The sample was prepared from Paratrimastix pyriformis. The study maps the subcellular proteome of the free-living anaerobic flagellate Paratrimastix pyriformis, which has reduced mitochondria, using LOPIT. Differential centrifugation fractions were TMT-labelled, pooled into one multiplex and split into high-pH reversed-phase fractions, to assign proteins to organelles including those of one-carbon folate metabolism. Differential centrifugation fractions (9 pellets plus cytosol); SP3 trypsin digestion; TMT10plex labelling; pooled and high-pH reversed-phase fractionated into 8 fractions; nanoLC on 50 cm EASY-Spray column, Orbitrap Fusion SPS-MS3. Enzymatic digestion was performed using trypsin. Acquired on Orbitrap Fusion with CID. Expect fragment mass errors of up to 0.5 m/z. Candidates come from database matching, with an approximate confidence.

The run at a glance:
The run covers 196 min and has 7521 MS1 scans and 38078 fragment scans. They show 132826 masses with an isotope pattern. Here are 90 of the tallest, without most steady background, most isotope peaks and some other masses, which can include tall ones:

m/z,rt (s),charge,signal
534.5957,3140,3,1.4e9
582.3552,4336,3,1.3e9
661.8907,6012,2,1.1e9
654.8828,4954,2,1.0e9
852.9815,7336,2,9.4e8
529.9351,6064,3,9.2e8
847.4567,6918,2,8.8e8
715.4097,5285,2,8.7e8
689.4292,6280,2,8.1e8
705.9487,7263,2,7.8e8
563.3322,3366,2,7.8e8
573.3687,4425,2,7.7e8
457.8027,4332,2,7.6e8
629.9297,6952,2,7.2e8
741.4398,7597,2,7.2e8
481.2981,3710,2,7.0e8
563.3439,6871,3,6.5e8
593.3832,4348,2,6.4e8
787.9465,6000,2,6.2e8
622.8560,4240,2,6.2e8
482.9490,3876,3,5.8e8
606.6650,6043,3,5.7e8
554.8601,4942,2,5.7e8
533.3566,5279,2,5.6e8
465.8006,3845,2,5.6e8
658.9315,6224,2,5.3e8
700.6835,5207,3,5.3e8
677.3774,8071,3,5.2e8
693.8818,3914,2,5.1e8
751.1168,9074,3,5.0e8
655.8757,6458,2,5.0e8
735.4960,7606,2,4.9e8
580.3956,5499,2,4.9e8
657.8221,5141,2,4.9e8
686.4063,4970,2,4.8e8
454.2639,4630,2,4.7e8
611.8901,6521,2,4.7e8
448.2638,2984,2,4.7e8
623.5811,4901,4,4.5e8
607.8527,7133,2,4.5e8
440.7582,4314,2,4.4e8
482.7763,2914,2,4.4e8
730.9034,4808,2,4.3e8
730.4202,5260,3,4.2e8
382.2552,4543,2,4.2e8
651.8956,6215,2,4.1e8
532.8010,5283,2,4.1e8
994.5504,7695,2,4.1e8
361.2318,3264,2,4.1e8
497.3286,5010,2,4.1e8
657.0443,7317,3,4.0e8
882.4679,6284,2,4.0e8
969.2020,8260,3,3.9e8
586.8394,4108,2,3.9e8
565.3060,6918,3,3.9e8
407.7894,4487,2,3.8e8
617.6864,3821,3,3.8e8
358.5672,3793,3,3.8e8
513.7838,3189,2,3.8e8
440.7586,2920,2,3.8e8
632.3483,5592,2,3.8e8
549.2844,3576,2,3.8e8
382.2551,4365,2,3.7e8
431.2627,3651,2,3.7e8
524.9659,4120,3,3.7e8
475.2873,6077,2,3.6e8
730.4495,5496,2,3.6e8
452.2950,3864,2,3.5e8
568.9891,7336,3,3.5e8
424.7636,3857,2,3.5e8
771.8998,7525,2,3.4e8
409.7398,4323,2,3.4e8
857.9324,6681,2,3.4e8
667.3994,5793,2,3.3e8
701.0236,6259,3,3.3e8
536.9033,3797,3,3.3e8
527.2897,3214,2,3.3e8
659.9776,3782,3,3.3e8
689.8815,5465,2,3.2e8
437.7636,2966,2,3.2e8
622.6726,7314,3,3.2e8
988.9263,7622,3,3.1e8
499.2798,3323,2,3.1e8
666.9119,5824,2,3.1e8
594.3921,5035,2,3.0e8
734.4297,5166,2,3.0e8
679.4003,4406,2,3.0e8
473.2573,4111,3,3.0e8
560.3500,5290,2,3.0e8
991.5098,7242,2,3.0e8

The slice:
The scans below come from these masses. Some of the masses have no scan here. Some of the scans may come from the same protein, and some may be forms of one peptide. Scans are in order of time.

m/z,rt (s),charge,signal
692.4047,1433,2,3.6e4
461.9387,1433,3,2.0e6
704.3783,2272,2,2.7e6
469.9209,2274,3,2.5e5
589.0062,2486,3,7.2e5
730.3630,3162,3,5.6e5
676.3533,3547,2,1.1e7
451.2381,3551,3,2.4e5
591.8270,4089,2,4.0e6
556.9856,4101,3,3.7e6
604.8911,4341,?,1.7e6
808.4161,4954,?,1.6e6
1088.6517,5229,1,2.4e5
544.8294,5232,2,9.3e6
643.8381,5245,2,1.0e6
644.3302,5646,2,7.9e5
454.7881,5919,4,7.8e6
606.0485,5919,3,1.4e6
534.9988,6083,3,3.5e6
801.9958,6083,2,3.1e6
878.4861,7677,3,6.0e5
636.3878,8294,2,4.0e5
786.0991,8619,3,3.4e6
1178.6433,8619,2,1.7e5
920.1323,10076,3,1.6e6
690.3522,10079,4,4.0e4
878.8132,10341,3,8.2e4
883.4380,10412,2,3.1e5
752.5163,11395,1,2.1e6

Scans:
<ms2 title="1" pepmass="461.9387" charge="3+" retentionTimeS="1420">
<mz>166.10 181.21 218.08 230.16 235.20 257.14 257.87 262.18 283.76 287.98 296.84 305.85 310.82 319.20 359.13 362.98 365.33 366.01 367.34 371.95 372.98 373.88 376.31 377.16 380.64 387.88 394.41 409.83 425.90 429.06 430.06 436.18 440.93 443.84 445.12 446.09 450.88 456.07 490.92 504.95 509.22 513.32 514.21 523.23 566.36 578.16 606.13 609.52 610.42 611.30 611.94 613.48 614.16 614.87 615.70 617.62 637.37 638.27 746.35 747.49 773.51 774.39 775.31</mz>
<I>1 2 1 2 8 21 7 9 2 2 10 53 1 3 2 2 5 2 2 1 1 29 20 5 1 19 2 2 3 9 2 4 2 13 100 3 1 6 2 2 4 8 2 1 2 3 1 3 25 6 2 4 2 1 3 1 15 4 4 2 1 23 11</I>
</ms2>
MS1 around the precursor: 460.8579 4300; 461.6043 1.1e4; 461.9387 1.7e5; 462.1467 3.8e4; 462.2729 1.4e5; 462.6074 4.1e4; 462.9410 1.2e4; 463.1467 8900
Fragment annotation: 376.31 is y1 +K(tmt); 513.32 is y2 +H; 257.14 is y2^2+; 610.42 is y3 +P; 305.85 is y3^2+; 409.83 is y5^2+ +AH; 509.22 is y7^2+ +AQ; 637.37 is b4; 319.20 is b4^2+; 774.39 is b5 +H; 387.88 is b5^2+; 436.18 is b6^2+ +P; 504.95 is b7^2+ +H; 377.16 is y1 iso1; 514.21 is y2 iso1; 611.30 is y3 iso1; 638.27 is b4 iso1; 775.31 is b5 iso1
Best candidate: (tmt)-HAQAHPHK(tmt)
P(correct): 99%
Source protein: 60S ribosomal protein L17 (PAPYR_9560, A0ABQ8UDM6)

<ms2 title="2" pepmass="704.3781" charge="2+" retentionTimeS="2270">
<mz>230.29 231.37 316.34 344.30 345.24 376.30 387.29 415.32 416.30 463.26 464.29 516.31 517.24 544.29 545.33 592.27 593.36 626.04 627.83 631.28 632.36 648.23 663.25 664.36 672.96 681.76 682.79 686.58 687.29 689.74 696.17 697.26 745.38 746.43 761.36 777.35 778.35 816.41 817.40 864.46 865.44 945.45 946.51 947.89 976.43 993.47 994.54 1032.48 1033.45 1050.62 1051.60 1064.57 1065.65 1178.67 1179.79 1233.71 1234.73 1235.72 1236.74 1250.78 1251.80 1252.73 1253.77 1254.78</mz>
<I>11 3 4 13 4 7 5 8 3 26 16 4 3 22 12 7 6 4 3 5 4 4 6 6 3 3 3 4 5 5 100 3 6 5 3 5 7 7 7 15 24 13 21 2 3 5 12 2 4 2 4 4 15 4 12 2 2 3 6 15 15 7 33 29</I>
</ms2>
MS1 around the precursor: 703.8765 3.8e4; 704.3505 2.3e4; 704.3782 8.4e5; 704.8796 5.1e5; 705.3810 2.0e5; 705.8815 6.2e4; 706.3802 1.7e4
Fragment annotation: 376.30 is y1 +K(tmt); 463.26 is y2 +S; 592.27 is y3 +E; 777.35 is y5 +NA; 864.46 is y6 +S; 993.47 is y7 +E; 1064.57 is y8 +A; 344.30 is b1 +(tmt)-N; 415.32 is b2 +A; 544.29 is b3 +E; 631.28 is b4 +S; 745.38 is b5 +N; 816.41 is b6 +A; 945.45 is b7 +E; 1032.48 is b8 +S; 976.43 is y7-NH3; 387.29 is a2; 516.31 is a3; 416.30 is b2 iso1
Best candidate: (tmt)-NAESNAESK(tmt)
P(correct): 99%
Source protein: 60S ribosomal protein L17 (PAPYR_9560, A0ABQ8UDM6)

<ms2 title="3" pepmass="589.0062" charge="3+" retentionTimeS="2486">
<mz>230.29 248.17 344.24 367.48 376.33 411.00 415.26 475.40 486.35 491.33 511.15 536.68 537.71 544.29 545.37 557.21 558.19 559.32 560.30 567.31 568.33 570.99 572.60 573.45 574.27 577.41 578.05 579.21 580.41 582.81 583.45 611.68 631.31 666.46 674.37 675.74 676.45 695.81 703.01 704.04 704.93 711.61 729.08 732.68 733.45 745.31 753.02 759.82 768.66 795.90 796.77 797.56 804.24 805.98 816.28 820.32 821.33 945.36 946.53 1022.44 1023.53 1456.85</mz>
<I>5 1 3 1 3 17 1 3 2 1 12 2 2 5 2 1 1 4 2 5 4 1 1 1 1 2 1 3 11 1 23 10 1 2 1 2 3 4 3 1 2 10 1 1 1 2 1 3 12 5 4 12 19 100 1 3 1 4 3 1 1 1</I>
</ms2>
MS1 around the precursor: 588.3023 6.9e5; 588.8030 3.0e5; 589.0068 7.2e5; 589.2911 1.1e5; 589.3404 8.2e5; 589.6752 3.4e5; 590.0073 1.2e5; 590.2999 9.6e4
Against scan 2, the neutral mass is about 357.26 Da heavier. Recurring here: scan 2's b1, b3, b7 and y1.
Fragment annotation: 376.33 is y1 +K(tmt); 411.00 is y3^2+ +SK(tmt); 475.40 is y4^2+ +E; 511.15 is y5^2+ +A; 611.68 is y7^2+ +SN; 675.74 is y8^2+ +E; 711.61 is y9^2+ +A; 344.24 is b1 +(tmt)-N; 544.29 is b3 +AE; 945.36 is b7; 695.81 is b9^2+ +SK(tmt); 583.45 is p-H2O^3+; 545.37 is b3 iso1
Best candidate: (tmt)-NAESNAESK(tmt)K(tmt)
P(correct): 99%
Source protein: 60S ribosomal protein L17 (PAPYR_9560, A0ABQ8UDM6)

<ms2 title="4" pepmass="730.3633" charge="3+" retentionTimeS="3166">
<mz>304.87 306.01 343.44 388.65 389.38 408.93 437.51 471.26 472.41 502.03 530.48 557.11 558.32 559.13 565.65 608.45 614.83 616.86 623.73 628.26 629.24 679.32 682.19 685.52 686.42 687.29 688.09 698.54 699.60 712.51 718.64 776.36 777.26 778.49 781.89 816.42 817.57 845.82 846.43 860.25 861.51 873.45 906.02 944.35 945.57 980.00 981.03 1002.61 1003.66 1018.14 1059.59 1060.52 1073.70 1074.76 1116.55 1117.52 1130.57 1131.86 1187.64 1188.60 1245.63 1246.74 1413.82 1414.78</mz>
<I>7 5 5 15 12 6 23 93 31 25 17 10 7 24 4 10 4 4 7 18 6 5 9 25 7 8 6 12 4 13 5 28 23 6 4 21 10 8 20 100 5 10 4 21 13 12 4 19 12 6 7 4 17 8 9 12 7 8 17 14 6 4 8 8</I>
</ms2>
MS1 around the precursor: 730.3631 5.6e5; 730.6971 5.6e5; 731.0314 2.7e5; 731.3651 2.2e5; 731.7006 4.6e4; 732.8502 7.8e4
Fragment annotation: 471.26 is y5; 608.45 is y6 +H; 304.87 is y6^2+; 679.32 is y7 +A; 776.36 is y8 +P; 388.65 is y8^2+; 1002.61 is y10 +PE; 502.03 is y10^2+; 1059.59 is y11 +G; 530.48 is y11^2+; 1116.55 is y12 +G; 559.13 is y12^2+; 1245.63 is y13 +E; 687.29 is y15^2+ +GA; 628.26 is b6; 685.52 is b7 +G; 816.42 is b8 +M; 873.45 is b9 +G; 1073.70 is b11 +AE; 1130.57 is b12 +G; 1187.64 is b13 +G; 1413.82 is b15 +PE; 860.25 is b18^2+ +PAH; 698.54 is b15-H2O^2+; 944.35 is b10 or b20^2+; 472.41 is y5 iso1; 629.24 is b6 iso1; 686.42 is b7 iso1; 817.57 is b8 iso1; 1003.66 is y10 iso1; 1060.52 is y11 iso1; 1074.76 is b11 iso1; 1188.60 is b13 iso1; 1246.74 is y13 iso1; 1414.78 is b15 iso1
Best candidate: (tmt)-AGAGAAGMGAEGGPEPAHPAAGR
P(correct): 99%
Source protein: Helicase ATP-binding domain-containing protein (PAPYR_4963, A0ABQ8UIV7)

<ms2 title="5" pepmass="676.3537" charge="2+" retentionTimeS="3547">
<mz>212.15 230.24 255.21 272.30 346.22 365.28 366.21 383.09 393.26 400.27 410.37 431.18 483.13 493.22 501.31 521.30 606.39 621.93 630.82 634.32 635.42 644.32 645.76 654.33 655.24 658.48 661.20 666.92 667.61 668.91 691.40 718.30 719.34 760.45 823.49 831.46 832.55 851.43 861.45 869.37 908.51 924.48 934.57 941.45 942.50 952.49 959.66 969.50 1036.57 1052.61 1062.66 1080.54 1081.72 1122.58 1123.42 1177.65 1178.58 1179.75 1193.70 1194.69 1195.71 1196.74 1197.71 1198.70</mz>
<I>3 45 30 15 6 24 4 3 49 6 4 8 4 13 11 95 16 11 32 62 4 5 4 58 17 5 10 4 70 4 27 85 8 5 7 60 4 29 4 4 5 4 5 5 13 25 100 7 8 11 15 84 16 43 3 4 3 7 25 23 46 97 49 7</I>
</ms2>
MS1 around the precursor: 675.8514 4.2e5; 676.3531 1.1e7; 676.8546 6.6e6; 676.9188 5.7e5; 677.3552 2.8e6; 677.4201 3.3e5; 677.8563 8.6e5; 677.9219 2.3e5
Fragment annotation: 272.30 is y2 +PR; 400.27 is y3 +Q; 501.31 is y4 +T; 661.20 is y5 +C(cam); 718.30 is y6 +G; 831.46 is y7 +I; 959.66 is y8 +Q; 393.26 is b1 +(tmt)-Y; 521.30 is b2 +Q; 634.32 is b3 +I; 691.40 is b4 +G; 851.43 is b5 +C(cam); 952.49 is b6 +T; 1080.54 is b7 +Q; 1177.65 is b8 +P; 644.32 is y5-NH3; 941.45 is y8-H2O; 942.50 is y8-NH3; 934.57 is b6-H2O; 1062.66 is b7-H2O; 365.28 is a1; 493.22 is a2; 606.39 is a3; 823.49 is a5; 924.48 is a6; 667.61 is p-H2O^2+; 635.42 is b3 iso1; 719.34 is y6 iso1; 832.55 is y7 iso1; 1081.72 is b7 iso1; 1178.58 is b8 iso1
Best candidate: (tmt)-YQIGC(cam)TQPR
P(correct): 99%
Source protein: RNA helicase (PAPYR_278, A0ABQ8UVB4)

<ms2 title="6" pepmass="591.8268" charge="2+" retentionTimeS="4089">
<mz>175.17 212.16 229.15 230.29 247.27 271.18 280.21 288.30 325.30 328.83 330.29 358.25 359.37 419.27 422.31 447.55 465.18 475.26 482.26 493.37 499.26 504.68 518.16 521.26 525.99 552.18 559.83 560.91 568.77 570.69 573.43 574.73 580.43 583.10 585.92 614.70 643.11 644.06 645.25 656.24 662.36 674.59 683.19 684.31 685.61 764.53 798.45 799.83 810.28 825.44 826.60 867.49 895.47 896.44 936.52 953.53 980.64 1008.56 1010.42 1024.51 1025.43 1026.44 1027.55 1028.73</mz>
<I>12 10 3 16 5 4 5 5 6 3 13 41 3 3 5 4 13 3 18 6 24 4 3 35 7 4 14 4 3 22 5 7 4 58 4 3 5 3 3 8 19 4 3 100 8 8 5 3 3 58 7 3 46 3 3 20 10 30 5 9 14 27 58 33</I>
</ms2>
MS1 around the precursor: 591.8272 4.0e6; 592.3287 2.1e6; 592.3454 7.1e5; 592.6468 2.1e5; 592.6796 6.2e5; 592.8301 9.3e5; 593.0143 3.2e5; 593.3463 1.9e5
Fragment annotation: 175.17 is y1 +R; 288.30 is y2 +I; 499.26 is y4 +PN; 662.36 is y5 +Y; 825.44 is y6 +Y; 358.25 is b1 +(tmt)-Q; 521.26 is b2 +Y; 684.31 is b3 +Y; 895.47 is b5 +PN; 1008.56 is b6 +I; 271.18 is y2-NH3; 482.26 is y4-NH3; 330.29 is a1; 493.37 is a2; 867.49 is a5; 583.10 is p-H2O^2+; 359.37 is b1 iso1; 826.60 is y6 iso1; 896.44 is b5 iso1
Best candidate: (tmt)-QYYPNIR
P(correct): 80%
Source protein: RNA helicase (PAPYR_278, A0ABQ8UVB4), if the peptide is right

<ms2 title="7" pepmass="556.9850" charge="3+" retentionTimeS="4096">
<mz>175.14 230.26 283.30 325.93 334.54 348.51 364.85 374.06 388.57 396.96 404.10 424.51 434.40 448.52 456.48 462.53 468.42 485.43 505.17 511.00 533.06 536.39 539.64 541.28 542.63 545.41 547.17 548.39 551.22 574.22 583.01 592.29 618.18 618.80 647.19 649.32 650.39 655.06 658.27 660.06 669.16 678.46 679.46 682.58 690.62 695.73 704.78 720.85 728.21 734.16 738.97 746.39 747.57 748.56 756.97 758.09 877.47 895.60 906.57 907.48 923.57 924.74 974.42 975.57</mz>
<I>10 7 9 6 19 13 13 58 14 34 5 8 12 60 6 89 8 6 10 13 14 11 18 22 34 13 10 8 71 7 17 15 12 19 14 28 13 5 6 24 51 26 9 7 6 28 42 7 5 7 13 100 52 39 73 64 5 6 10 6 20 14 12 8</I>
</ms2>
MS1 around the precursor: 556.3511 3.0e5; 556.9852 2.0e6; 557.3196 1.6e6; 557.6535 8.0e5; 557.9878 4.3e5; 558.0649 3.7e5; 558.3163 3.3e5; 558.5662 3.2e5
Fragment annotation: 175.14 is y1 +R; 505.17 is y5; 592.29 is y6 +S; 649.32 is y7 +G; 746.39 is y8 +P; 374.06 is y8^2+; 877.47 is y9 +M; 974.42 is y10 +P; 485.43 is b2 +(tmt)-VR; 348.51 is b4^2+ +PL; 396.96 is b5^2+ +P; 923.57 is b6 +M; 462.53 is b6^2+; 511.00 is b7^2+ +P; 539.64 is b8^2+ +G; 583.01 is b9^2+ +S; 618.80 is b10^2+ +A; 669.16 is b11^2+ +T; 704.78 is b12^2+ +A; 364.85 is y8-H2O^2+; 678.46 is b4-NH3; 906.57 is b6-NH3; 660.06 is b11-H2O^2+; 738.97 is b13-H2O^2+; 895.60 is a6; 551.22 is p-H2O^3+; 650.39 is y7 iso1; 679.46 is b4-NH3 iso1; 747.57 is y8 iso1; 907.48 is b6-NH3 iso1; 924.74 is b6 iso1; 975.57 is y10 iso1
Best candidate: (tmt)-VRPLPMPGSATASR
P(correct): 99%
Source protein: RNA helicase (PAPYR_278, A0ABQ8UVB4)

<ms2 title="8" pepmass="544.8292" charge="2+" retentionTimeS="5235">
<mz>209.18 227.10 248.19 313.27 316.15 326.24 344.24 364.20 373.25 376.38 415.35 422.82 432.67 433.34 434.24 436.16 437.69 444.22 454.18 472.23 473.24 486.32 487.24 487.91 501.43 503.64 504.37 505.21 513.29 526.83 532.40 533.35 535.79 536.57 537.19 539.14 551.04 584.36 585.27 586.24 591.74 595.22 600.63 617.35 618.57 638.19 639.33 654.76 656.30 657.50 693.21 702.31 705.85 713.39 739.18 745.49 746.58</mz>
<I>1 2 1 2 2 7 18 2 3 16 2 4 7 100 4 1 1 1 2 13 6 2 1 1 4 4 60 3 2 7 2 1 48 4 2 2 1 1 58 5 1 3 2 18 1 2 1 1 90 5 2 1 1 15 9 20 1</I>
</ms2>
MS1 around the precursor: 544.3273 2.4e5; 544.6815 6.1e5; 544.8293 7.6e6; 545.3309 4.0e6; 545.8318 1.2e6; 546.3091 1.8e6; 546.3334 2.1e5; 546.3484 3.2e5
Fragment annotation: 376.38 is y1 +K(tmt); 433.34 is y2 +G; 504.37 is y3 +A; 617.35 is y4 +I; 745.49 is y5 +Q; 373.25 is y5^2+; 422.82 is y6^2+ +V; 344.24 is b3 +(ac)-TTV; 472.23 is b4 +Q; 585.27 is b5 +I; 656.30 is b6 +A; 713.39 is b7 +G; 326.24 is b3-H2O; 454.18 is b4-H2O; 535.79 is p-H2O^2+; 434.24 is y2 iso1; 505.21 is y3 iso1; 586.24 is b5 iso1; 746.58 is y5 iso1
Best candidate: (ac)-TTVQIAGK(tmt)
P(correct): 99%
Source protein: Hydrolase (PAPYR_5102, A0ABQ8UNH1)

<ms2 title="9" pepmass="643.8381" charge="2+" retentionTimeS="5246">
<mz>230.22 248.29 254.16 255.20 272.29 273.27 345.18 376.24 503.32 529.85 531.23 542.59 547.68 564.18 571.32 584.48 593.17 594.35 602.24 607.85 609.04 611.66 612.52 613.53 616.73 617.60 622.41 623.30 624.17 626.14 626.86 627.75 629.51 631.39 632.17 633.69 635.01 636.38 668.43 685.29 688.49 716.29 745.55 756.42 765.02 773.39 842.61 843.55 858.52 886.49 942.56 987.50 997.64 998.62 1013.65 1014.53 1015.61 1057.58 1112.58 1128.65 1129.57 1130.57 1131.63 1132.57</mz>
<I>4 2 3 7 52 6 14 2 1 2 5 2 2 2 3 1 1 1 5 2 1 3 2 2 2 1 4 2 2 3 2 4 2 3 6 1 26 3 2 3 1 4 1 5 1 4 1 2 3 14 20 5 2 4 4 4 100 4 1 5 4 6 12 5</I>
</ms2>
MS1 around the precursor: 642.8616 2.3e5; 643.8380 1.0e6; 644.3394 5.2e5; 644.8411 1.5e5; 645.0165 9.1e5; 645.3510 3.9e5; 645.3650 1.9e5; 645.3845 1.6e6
Fragment annotation: 272.29 is y2 +PR; 571.32 is y5 +GLE; 685.29 is y6 +N; 942.56 is y8 +WA; 345.18 is b1 +(tmt)-D; 531.23 is b2 +W; 602.24 is b3 +A; 716.29 is b4 +N; 773.39 is b5 +G; 886.49 is b6 +L; 1015.61 is b7 +E; 254.16 is y2-H2O; 255.20 is y2-NH3; 998.62 is b7-NH3; 858.52 is a6; 987.50 is a7; 635.01 is p-H2O^2+
Best candidate: (tmt)-DWANGLEPR
P(correct): 99%
Source protein: Hydrolase (PAPYR_5102, A0ABQ8UNH1)

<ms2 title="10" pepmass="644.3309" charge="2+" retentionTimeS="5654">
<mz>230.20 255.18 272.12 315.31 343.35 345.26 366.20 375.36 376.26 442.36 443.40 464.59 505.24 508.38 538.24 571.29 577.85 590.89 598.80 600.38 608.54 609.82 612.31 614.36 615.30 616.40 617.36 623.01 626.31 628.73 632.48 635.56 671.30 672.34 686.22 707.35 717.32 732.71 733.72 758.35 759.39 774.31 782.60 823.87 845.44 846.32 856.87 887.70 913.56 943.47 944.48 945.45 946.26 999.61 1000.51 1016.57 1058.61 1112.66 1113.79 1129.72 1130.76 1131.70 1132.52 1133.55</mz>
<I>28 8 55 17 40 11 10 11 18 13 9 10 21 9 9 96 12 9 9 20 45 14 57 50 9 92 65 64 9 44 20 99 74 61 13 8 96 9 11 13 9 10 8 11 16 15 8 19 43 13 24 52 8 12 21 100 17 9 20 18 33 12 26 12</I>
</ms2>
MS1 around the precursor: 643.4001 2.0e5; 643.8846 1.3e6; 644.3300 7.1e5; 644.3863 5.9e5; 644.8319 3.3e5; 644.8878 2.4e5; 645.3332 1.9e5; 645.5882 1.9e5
Relative to scan 9, the neutral mass is about 0.99 Da heavier. Shared peaks include scan 9's b1, y2 and y5.
Fragment annotation: 272.12 is y2 +PR; 571.29 is y5 +GLE; 686.22 is y6 +N(deam); 943.47 is y8 +WA; 345.26 is b1 +(tmt)-D; 717.32 is b4 +WAN(deam); 774.31 is b5 +G; 1016.57 is b7 +LE; 255.18 is y2-NH3; 635.56 is p-H2O^2+
Best candidate: (tmt)-DWAN(deam)GLEPR
P(correct): 99%
Source protein: Hydrolase (PAPYR_5102, A0ABQ8UNH1)

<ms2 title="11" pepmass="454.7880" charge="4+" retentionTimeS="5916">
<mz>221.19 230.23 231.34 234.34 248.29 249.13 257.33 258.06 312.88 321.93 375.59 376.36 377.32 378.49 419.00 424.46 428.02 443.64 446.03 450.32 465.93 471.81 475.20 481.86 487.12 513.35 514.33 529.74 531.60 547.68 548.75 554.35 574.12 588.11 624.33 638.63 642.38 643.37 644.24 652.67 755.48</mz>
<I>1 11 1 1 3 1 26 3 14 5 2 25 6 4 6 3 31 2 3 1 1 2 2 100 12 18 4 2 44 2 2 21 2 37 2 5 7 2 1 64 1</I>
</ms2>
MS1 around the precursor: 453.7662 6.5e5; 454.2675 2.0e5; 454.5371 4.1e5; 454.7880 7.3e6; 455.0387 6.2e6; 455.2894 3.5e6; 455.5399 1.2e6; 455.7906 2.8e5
Fragment annotation: 376.36 is y1 +K(tmt); 513.35 is y2 +H; 257.33 is y2^2+; 642.38 is y3 +E; 321.93 is y3^2+; 428.02 is y5^2+ +VL; 424.46 is b3^2+ +(tmt)-FLK(tmt); 481.86 is b4^2+ +D; 531.60 is b5^2+ +V; 588.11 is b6^2+ +L; 652.67 is b7^2+ +E; 624.33 is y3-H2O; 419.00 is y5-H2O^2+; 514.33 is y2 iso1; 643.37 is y3 iso1
Best candidate: (tmt)-FLK(tmt)DVLEHK(tmt)
P(correct): 99%
Source protein: 60S ribosomal protein L17 (PAPYR_9560, A0ABQ8UDM6)

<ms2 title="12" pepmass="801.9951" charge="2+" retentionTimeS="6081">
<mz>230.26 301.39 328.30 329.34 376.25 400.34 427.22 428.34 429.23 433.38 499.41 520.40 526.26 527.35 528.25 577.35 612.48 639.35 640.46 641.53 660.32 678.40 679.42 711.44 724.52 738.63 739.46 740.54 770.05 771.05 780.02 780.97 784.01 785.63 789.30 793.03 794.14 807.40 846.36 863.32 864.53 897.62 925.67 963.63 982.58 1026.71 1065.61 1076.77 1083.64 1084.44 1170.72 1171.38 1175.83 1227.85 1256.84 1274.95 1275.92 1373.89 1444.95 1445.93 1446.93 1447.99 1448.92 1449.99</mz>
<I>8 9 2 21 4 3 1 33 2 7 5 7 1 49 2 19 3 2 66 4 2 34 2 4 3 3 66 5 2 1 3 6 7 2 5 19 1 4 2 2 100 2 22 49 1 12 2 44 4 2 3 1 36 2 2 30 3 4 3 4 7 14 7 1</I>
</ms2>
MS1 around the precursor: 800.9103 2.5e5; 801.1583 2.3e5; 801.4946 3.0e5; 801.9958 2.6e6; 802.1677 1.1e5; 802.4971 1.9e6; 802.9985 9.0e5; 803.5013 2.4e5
Fragment annotation: 376.25 is y1 +K(tmt); 433.38 is y2 +G; 520.40 is y3 +S; 577.35 is y4 +G; 678.40 is y5 +T; 807.40 is y6 +E; 864.53 is y7 +G; 963.63 is y8 +V; 1076.77 is y9 +L; 1175.83 is y10 +V; 1274.95 is y11 +V; 329.34 is b1 +(tmt)-V; 428.34 is b2 +V; 527.35 is b3 +V; 640.46 is b4 +L; 739.46 is b5 +V; 925.67 is b7 +GE; 1026.71 is b8 +T; 1083.64 is b9 +G; 1170.72 is b10 +S; 1227.85 is b11 +G; 1256.84 is y11-H2O; 301.39 is a1; 400.34 is a2; 499.41 is a3; 612.48 is a4; 897.62 is a7; 793.03 is p-H2O^2+; 429.23 is b2 iso1; 528.25 is b3 iso1; 641.53 is b4 iso1; 679.42 is y5 iso1; 740.54 is b5 iso1; 1275.92 is y11 iso1
Best candidate: (tmt)-VVVLVGETGSGK(tmt)
P(correct): 99%
Source protein: RNA helicase (PAPYR_278, A0ABQ8UVB4)

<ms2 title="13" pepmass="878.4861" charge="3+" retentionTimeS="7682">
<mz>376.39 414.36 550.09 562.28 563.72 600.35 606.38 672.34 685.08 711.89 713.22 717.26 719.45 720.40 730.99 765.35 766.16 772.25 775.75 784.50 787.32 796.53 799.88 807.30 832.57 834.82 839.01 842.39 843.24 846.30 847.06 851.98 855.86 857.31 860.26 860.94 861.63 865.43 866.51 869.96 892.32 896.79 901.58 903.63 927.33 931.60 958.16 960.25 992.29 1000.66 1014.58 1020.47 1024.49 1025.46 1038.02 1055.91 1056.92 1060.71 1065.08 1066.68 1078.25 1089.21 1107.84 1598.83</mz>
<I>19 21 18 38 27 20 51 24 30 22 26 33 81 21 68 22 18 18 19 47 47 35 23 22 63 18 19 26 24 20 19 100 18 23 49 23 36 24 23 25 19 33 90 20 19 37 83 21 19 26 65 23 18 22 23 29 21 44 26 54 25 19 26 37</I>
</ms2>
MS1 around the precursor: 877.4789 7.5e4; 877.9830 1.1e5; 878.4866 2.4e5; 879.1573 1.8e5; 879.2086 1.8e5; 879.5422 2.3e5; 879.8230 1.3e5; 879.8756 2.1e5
Fragment annotation: 376.39 is y1 +K(tmt); 606.38 is y3 +TE; 719.45 is y4 +L; 832.57 is y5 +I; 931.60 is y6 +V; 1060.71 is y7 +E; 784.50 is y11^2+; 1089.21 is y16^2+; 903.63 is b6; 1066.68 is b7 +Y; 730.99 is b10^2+ +PC(cam)H; 787.32 is b11^2+ +I; 851.98 is b12^2+ +E; 901.58 is b13^2+ +V; 958.16 is b14^2+ +I; 1014.58 is b15^2+ +L; 1065.08 is b16^2+ +T; 720.40 is y4 iso1
Best candidate: (tmt)-INPYVSYPC(cam)HIEVILTEK(tmt)
P(correct): 99%
Source protein: 60S ribosomal protein L17 (PAPYR_9560, A0ABQ8UDM6)

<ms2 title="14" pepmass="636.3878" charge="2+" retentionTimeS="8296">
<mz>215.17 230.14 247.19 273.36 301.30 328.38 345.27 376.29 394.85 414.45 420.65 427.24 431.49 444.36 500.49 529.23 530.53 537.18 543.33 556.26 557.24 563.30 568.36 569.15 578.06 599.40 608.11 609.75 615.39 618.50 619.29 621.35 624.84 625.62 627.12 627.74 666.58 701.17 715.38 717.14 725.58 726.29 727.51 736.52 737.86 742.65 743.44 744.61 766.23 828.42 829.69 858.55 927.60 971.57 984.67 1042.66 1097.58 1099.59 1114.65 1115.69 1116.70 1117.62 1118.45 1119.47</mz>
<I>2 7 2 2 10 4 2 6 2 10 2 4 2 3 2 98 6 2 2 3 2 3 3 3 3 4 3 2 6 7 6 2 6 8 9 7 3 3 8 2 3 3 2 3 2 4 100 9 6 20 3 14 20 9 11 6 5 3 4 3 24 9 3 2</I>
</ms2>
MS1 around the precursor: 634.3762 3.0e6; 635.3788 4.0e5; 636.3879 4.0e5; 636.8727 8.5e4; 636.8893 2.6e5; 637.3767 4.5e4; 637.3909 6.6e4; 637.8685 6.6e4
Fragment annotation: 345.27 is y3 +GLR; 444.36 is y4 +V; 743.44 is y6 +WL; 858.55 is y7 +D; 971.57 is y8 +I; 301.30 is b1 +(tmt)-A; 414.45 is b2 +I; 529.23 is b3 +D; 715.38 is b4 +W; 828.42 is b5 +L; 927.60 is b6 +V; 984.67 is b7 +G; 1097.58 is b8 +L; 427.24 is y4-NH3; 273.36 is a1; 627.12 is p-H2O^2+; 744.61 is y6 iso1
Best candidate: (tmt)-AIDWLVGLR
P(correct): 99%
Source protein: Helicase ATP-binding domain-containing protein (PAPYR_4963, A0ABQ8UIV7)

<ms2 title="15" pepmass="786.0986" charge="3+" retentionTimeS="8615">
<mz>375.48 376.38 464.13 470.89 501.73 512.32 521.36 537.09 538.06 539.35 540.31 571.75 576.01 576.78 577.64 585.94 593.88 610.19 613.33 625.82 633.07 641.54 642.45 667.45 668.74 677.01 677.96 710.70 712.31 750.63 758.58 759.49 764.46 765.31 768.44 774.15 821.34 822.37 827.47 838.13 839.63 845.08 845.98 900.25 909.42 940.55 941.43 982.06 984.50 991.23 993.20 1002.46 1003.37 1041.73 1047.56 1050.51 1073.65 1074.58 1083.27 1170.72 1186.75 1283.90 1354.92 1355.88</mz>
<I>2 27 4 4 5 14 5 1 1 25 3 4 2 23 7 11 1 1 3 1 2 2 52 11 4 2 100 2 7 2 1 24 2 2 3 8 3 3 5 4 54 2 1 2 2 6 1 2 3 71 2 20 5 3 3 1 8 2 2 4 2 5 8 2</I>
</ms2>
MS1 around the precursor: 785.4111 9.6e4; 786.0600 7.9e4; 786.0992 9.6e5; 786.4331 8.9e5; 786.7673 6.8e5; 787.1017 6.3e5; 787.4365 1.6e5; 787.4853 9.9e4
Fragment annotation: 376.38 is y1 +K(tmt); 539.35 is y2 +Y; 667.45 is y3 +Q; 839.63 is y5 +GD; 1002.46 is y6 +Y; 1073.65 is y7 +A; 1186.75 is y8 +L; 613.33 is b4; 712.31 is b5 +V; 827.47 is b6 +D; 940.55 is b7 +L; 1041.73 is b8 +T; 1170.72 is b9 +E; 585.94 is b9^2+; 1283.90 is b10 +L; 642.45 is b10^2+; 1354.92 is b11 +A; 677.96 is b11^2+; 759.49 is b12^2+ +Y; 991.23 is b16^2+; 512.32 is b8-H2O^2+; 576.78 is b9-H2O^2+; 750.63 is b12-H2O^2+; 982.06 is b16-H2O^2+; 540.31 is y2 iso1; 941.43 is b7 iso1; 1003.37 is y6 iso1; 1074.58 is y7 iso1; 1355.88 is b11 iso1
Best candidate: (tmt)-AAQLVDLTELAYGDQYK(tmt)
P(correct): 99%
Source protein: Hydrolase (PAPYR_5102, A0ABQ8UNH1)

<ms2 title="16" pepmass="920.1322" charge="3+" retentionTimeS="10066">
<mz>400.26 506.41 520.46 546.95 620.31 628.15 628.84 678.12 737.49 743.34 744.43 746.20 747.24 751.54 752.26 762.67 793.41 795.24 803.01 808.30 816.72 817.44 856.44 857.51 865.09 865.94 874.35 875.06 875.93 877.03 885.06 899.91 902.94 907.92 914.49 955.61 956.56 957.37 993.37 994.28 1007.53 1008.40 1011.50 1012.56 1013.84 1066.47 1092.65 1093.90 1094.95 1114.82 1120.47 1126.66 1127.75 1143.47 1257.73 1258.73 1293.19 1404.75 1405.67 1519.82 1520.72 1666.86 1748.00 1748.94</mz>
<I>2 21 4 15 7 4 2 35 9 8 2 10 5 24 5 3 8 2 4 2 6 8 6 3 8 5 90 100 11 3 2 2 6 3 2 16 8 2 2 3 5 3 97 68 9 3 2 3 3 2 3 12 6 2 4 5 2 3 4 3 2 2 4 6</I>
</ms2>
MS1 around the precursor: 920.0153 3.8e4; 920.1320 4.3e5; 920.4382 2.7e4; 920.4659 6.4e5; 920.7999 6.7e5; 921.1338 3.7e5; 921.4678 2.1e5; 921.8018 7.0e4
Fragment annotation: 746.20 is y6; 817.44 is y7 +A; 914.49 is y8 +P; 1011.50 is y9 +P; 506.41 is y9^2+; 1126.66 is y10 +D; 1404.75 is y12 +FM; 1666.86 is y14 +FD; 1066.47 is y18^2+; 400.26 is b2 +(tmt)-IG; 743.34 is b5 +IDD; 856.44 is b6 +L; 955.61 is b7 +V; 1092.65 is b8 +H; 546.95 is b8^2+; 678.12 is b10^2+ +FD; 751.54 is b11^2+ +F; 874.35 is b13^2+ +MD; 744.43 is b5 iso1; 747.24 is y6 iso1; 857.51 is b6 iso1; 956.56 is b7 iso1; 1012.56 is y9 iso1; 1127.75 is y10 iso1
Best candidate: (tmt)-IGIDDLVHFDFMDPPAPETLMR
P(correct): 99%
Source protein: RNA helicase (PAPYR_278, A0ABQ8UVB4)

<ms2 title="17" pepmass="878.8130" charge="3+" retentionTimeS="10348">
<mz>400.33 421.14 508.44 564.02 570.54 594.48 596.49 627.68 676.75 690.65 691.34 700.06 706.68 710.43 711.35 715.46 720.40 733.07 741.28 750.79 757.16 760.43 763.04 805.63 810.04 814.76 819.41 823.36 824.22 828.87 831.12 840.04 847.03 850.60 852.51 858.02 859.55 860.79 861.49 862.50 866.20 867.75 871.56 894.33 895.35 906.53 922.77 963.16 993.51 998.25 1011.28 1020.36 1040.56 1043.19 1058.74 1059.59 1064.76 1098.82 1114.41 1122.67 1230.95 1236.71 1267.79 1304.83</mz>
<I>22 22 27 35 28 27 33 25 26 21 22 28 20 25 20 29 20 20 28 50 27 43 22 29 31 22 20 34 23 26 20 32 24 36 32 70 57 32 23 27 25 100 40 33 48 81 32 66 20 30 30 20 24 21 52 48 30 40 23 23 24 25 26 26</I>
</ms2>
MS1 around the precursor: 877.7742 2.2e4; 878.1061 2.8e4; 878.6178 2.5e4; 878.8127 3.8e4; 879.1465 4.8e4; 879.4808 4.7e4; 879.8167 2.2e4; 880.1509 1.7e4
Fragment annotation: 421.14 is y3 +VFR; 508.44 is y4 +S; 710.43 is y6 +N(deam)S; 823.36 is y7 +I; 894.33 is y8 +A; 1236.71 is y11 +TQL; 819.41 is y15^2+; 400.33 is b2 +(tmt)-AV; 596.49 is b4 +PV; 700.06 is b12^2+; 750.79 is b13^2+ +T; 814.76 is b14^2+ +Q; 906.53 is b16^2+ +LA; 963.16 is b17^2+ +I; 1230.95 is b22^2+; 741.28 is b13-H2O^2+; 1020.36 is y19^2+ or b18^2+; 824.22 is y7 iso1
Best candidate: (tmt)-AVPVTSDVSAELTQLAIN(deam)SSVFR
P(correct): 80%
Source protein: Hydrolase (PAPYR_5102, A0ABQ8UNH1), if the peptide is right

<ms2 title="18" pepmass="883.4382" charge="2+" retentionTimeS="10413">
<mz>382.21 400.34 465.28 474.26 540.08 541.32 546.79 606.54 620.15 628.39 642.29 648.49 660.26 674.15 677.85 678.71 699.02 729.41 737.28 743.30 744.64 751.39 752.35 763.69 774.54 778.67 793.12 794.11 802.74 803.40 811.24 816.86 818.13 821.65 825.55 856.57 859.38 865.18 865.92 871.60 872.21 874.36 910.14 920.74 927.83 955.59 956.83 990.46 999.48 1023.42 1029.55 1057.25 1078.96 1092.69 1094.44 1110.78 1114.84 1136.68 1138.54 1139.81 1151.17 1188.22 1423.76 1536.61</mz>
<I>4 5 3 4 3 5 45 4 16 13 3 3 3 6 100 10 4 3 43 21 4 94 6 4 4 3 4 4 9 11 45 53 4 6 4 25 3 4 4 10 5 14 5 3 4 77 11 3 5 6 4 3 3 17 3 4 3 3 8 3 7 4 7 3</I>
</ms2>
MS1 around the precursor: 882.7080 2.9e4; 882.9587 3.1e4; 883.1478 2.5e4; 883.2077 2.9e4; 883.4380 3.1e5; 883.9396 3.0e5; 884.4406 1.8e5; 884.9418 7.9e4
Relative to scan 16, the neutral mass is about 992.51 Da lighter. The peaks in common include scan 16's b2, b5, b6, b7, b8, b8^2+, b10^2+ and b11^2+. Moved by the same mass: that scan's y14 to 674.15 (y5 here).
Fragment annotation: 674.15 is y5; 811.24 is y6 +H; 1023.42 is y8 +LV; 1138.54 is y9 +D; 1423.76 is y12 +GID; 400.34 is b2 +(tmt)-IG; 628.39 is b4 +ID; 743.30 is b5 +D; 856.57 is b6 +L; 955.59 is b7 +V; 1092.69 is b8 +H; 546.79 is b8^2+; 677.85 is b10^2+ +FD; 751.39 is b11^2+ +F; 816.86 is b12^2+ +M; 382.21 is b2-H2O; 874.36 is p-H2O^2+
Best candidate: (tmt)-IGIDDLVHFDFMD
P(correct): 99%
Source protein: RNA helicase (PAPYR_278, A0ABQ8UVB4)

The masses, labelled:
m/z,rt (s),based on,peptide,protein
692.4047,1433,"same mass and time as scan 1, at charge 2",(tmt)-HAQAHPHK(tmt),60S ribosomal protein L17 (A0ABQ8UDM6)
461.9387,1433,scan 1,(tmt)-HAQAHPHK(tmt),60S ribosomal protein L17 (A0ABQ8UDM6)
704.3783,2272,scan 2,(tmt)-NAESNAESK(tmt),60S ribosomal protein L17 (A0ABQ8UDM6)
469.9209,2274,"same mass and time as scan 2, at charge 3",(tmt)-NAESNAESK(tmt),60S ribosomal protein L17 (A0ABQ8UDM6)
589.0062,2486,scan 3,(tmt)-NAESNAESK(tmt)K(tmt),60S ribosomal protein L17 (A0ABQ8UDM6)
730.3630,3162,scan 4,(tmt)-AGAGAAGMGAEGGPEPAHPAAGR,Helicase ATP-binding domain-containing protein (A0ABQ8UIV7)
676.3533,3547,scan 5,(tmt)-YQIGC(cam)TQPR,RNA helicase (A0ABQ8UVB4)
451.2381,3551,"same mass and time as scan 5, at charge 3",(tmt)-YQIGC(cam)TQPR,RNA helicase (A0ABQ8UVB4)
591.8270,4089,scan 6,(tmt)-QYYPNIR (uncertain),"RNA helicase (A0ABQ8UVB4), if the peptide is right"
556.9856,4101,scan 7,(tmt)-VRPLPMPGSATASR,RNA helicase (A0ABQ8UVB4)
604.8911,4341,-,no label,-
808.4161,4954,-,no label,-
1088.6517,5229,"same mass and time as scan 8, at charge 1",(ac)-TTVQIAGK(tmt),Hydrolase (A0ABQ8UNH1)
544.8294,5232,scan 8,(ac)-TTVQIAGK(tmt),Hydrolase (A0ABQ8UNH1)
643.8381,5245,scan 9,(tmt)-DWANGLEPR,Hydrolase (A0ABQ8UNH1)
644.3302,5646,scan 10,(tmt)-DWAN(deam)GLEPR,Hydrolase (A0ABQ8UNH1)
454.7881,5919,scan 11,(tmt)-FLK(tmt)DVLEHK(tmt),60S ribosomal protein L17 (A0ABQ8UDM6)
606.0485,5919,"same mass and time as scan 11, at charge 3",(tmt)-FLK(tmt)DVLEHK(tmt),60S ribosomal protein L17 (A0ABQ8UDM6)
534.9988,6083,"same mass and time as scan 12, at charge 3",(tmt)-VVVLVGETGSGK(tmt),RNA helicase (A0ABQ8UVB4)
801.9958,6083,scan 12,(tmt)-VVVLVGETGSGK(tmt),RNA helicase (A0ABQ8UVB4)
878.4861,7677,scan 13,(tmt)-INPYVSYPC(cam)HIEVILTEK(tmt),60S ribosomal protein L17 (A0ABQ8UDM6)
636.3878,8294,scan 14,(tmt)-AIDWLVGLR,Helicase ATP-binding domain-containing protein (A0ABQ8UIV7)
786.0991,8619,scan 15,(tmt)-AAQLVDLTELAYGDQYK(tmt),Hydrolase (A0ABQ8UNH1)
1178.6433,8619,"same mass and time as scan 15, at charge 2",(tmt)-AAQLVDLTELAYGDQYK(tmt),Hydrolase (A0ABQ8UNH1)
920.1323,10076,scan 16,(tmt)-IGIDDLVHFDFMDPPAPETLMR,RNA helicase (A0ABQ8UVB4)
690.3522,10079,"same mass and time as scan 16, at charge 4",(tmt)-IGIDDLVHFDFMDPPAPETLMR,RNA helicase (A0ABQ8UVB4)
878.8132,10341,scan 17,(tmt)-AVPVTSDVSAELTQLAIN(deam)SSVFR (uncertain),"Hydrolase (A0ABQ8UNH1), if the peptide is right"
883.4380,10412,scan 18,(tmt)-IGIDDLVHFDFMD,RNA helicase (A0ABQ8UVB4)
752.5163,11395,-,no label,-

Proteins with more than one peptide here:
- Scans 1, 2, 3, 11 and 13: 5 peptides of 60S ribosomal protein L17 (PAPYR_9560, A0ABQ8UDM6). These scans cover residues 53-61, 76-83, 103-112 and 142-159 of its 170 residues.
- Scans 4 and 14: 2 peptides of Helicase ATP-binding domain-containing protein (PAPYR_4963, A0ABQ8UIV7). These scans cover residues 998-1006 and 2582-2604 of its 4112 residues.
- Scans 5, 7, 12, 16 and 18: 5 peptides of RNA helicase (PAPYR_278, A0ABQ8UVB4). These scans cover residues 1120-1131, 1150-1158, 1481-1502 and 1753-1766 of its 1791 residues. Scan 6 may belong here too.
- Scans 8, 9, 10 and 15: 3 peptides of Hydrolase (PAPYR_5102, A0ABQ8UNH1). These scans cover residues 2-9, 33-41 and 149-165 of its 263 residues. Scan 17 may belong here too.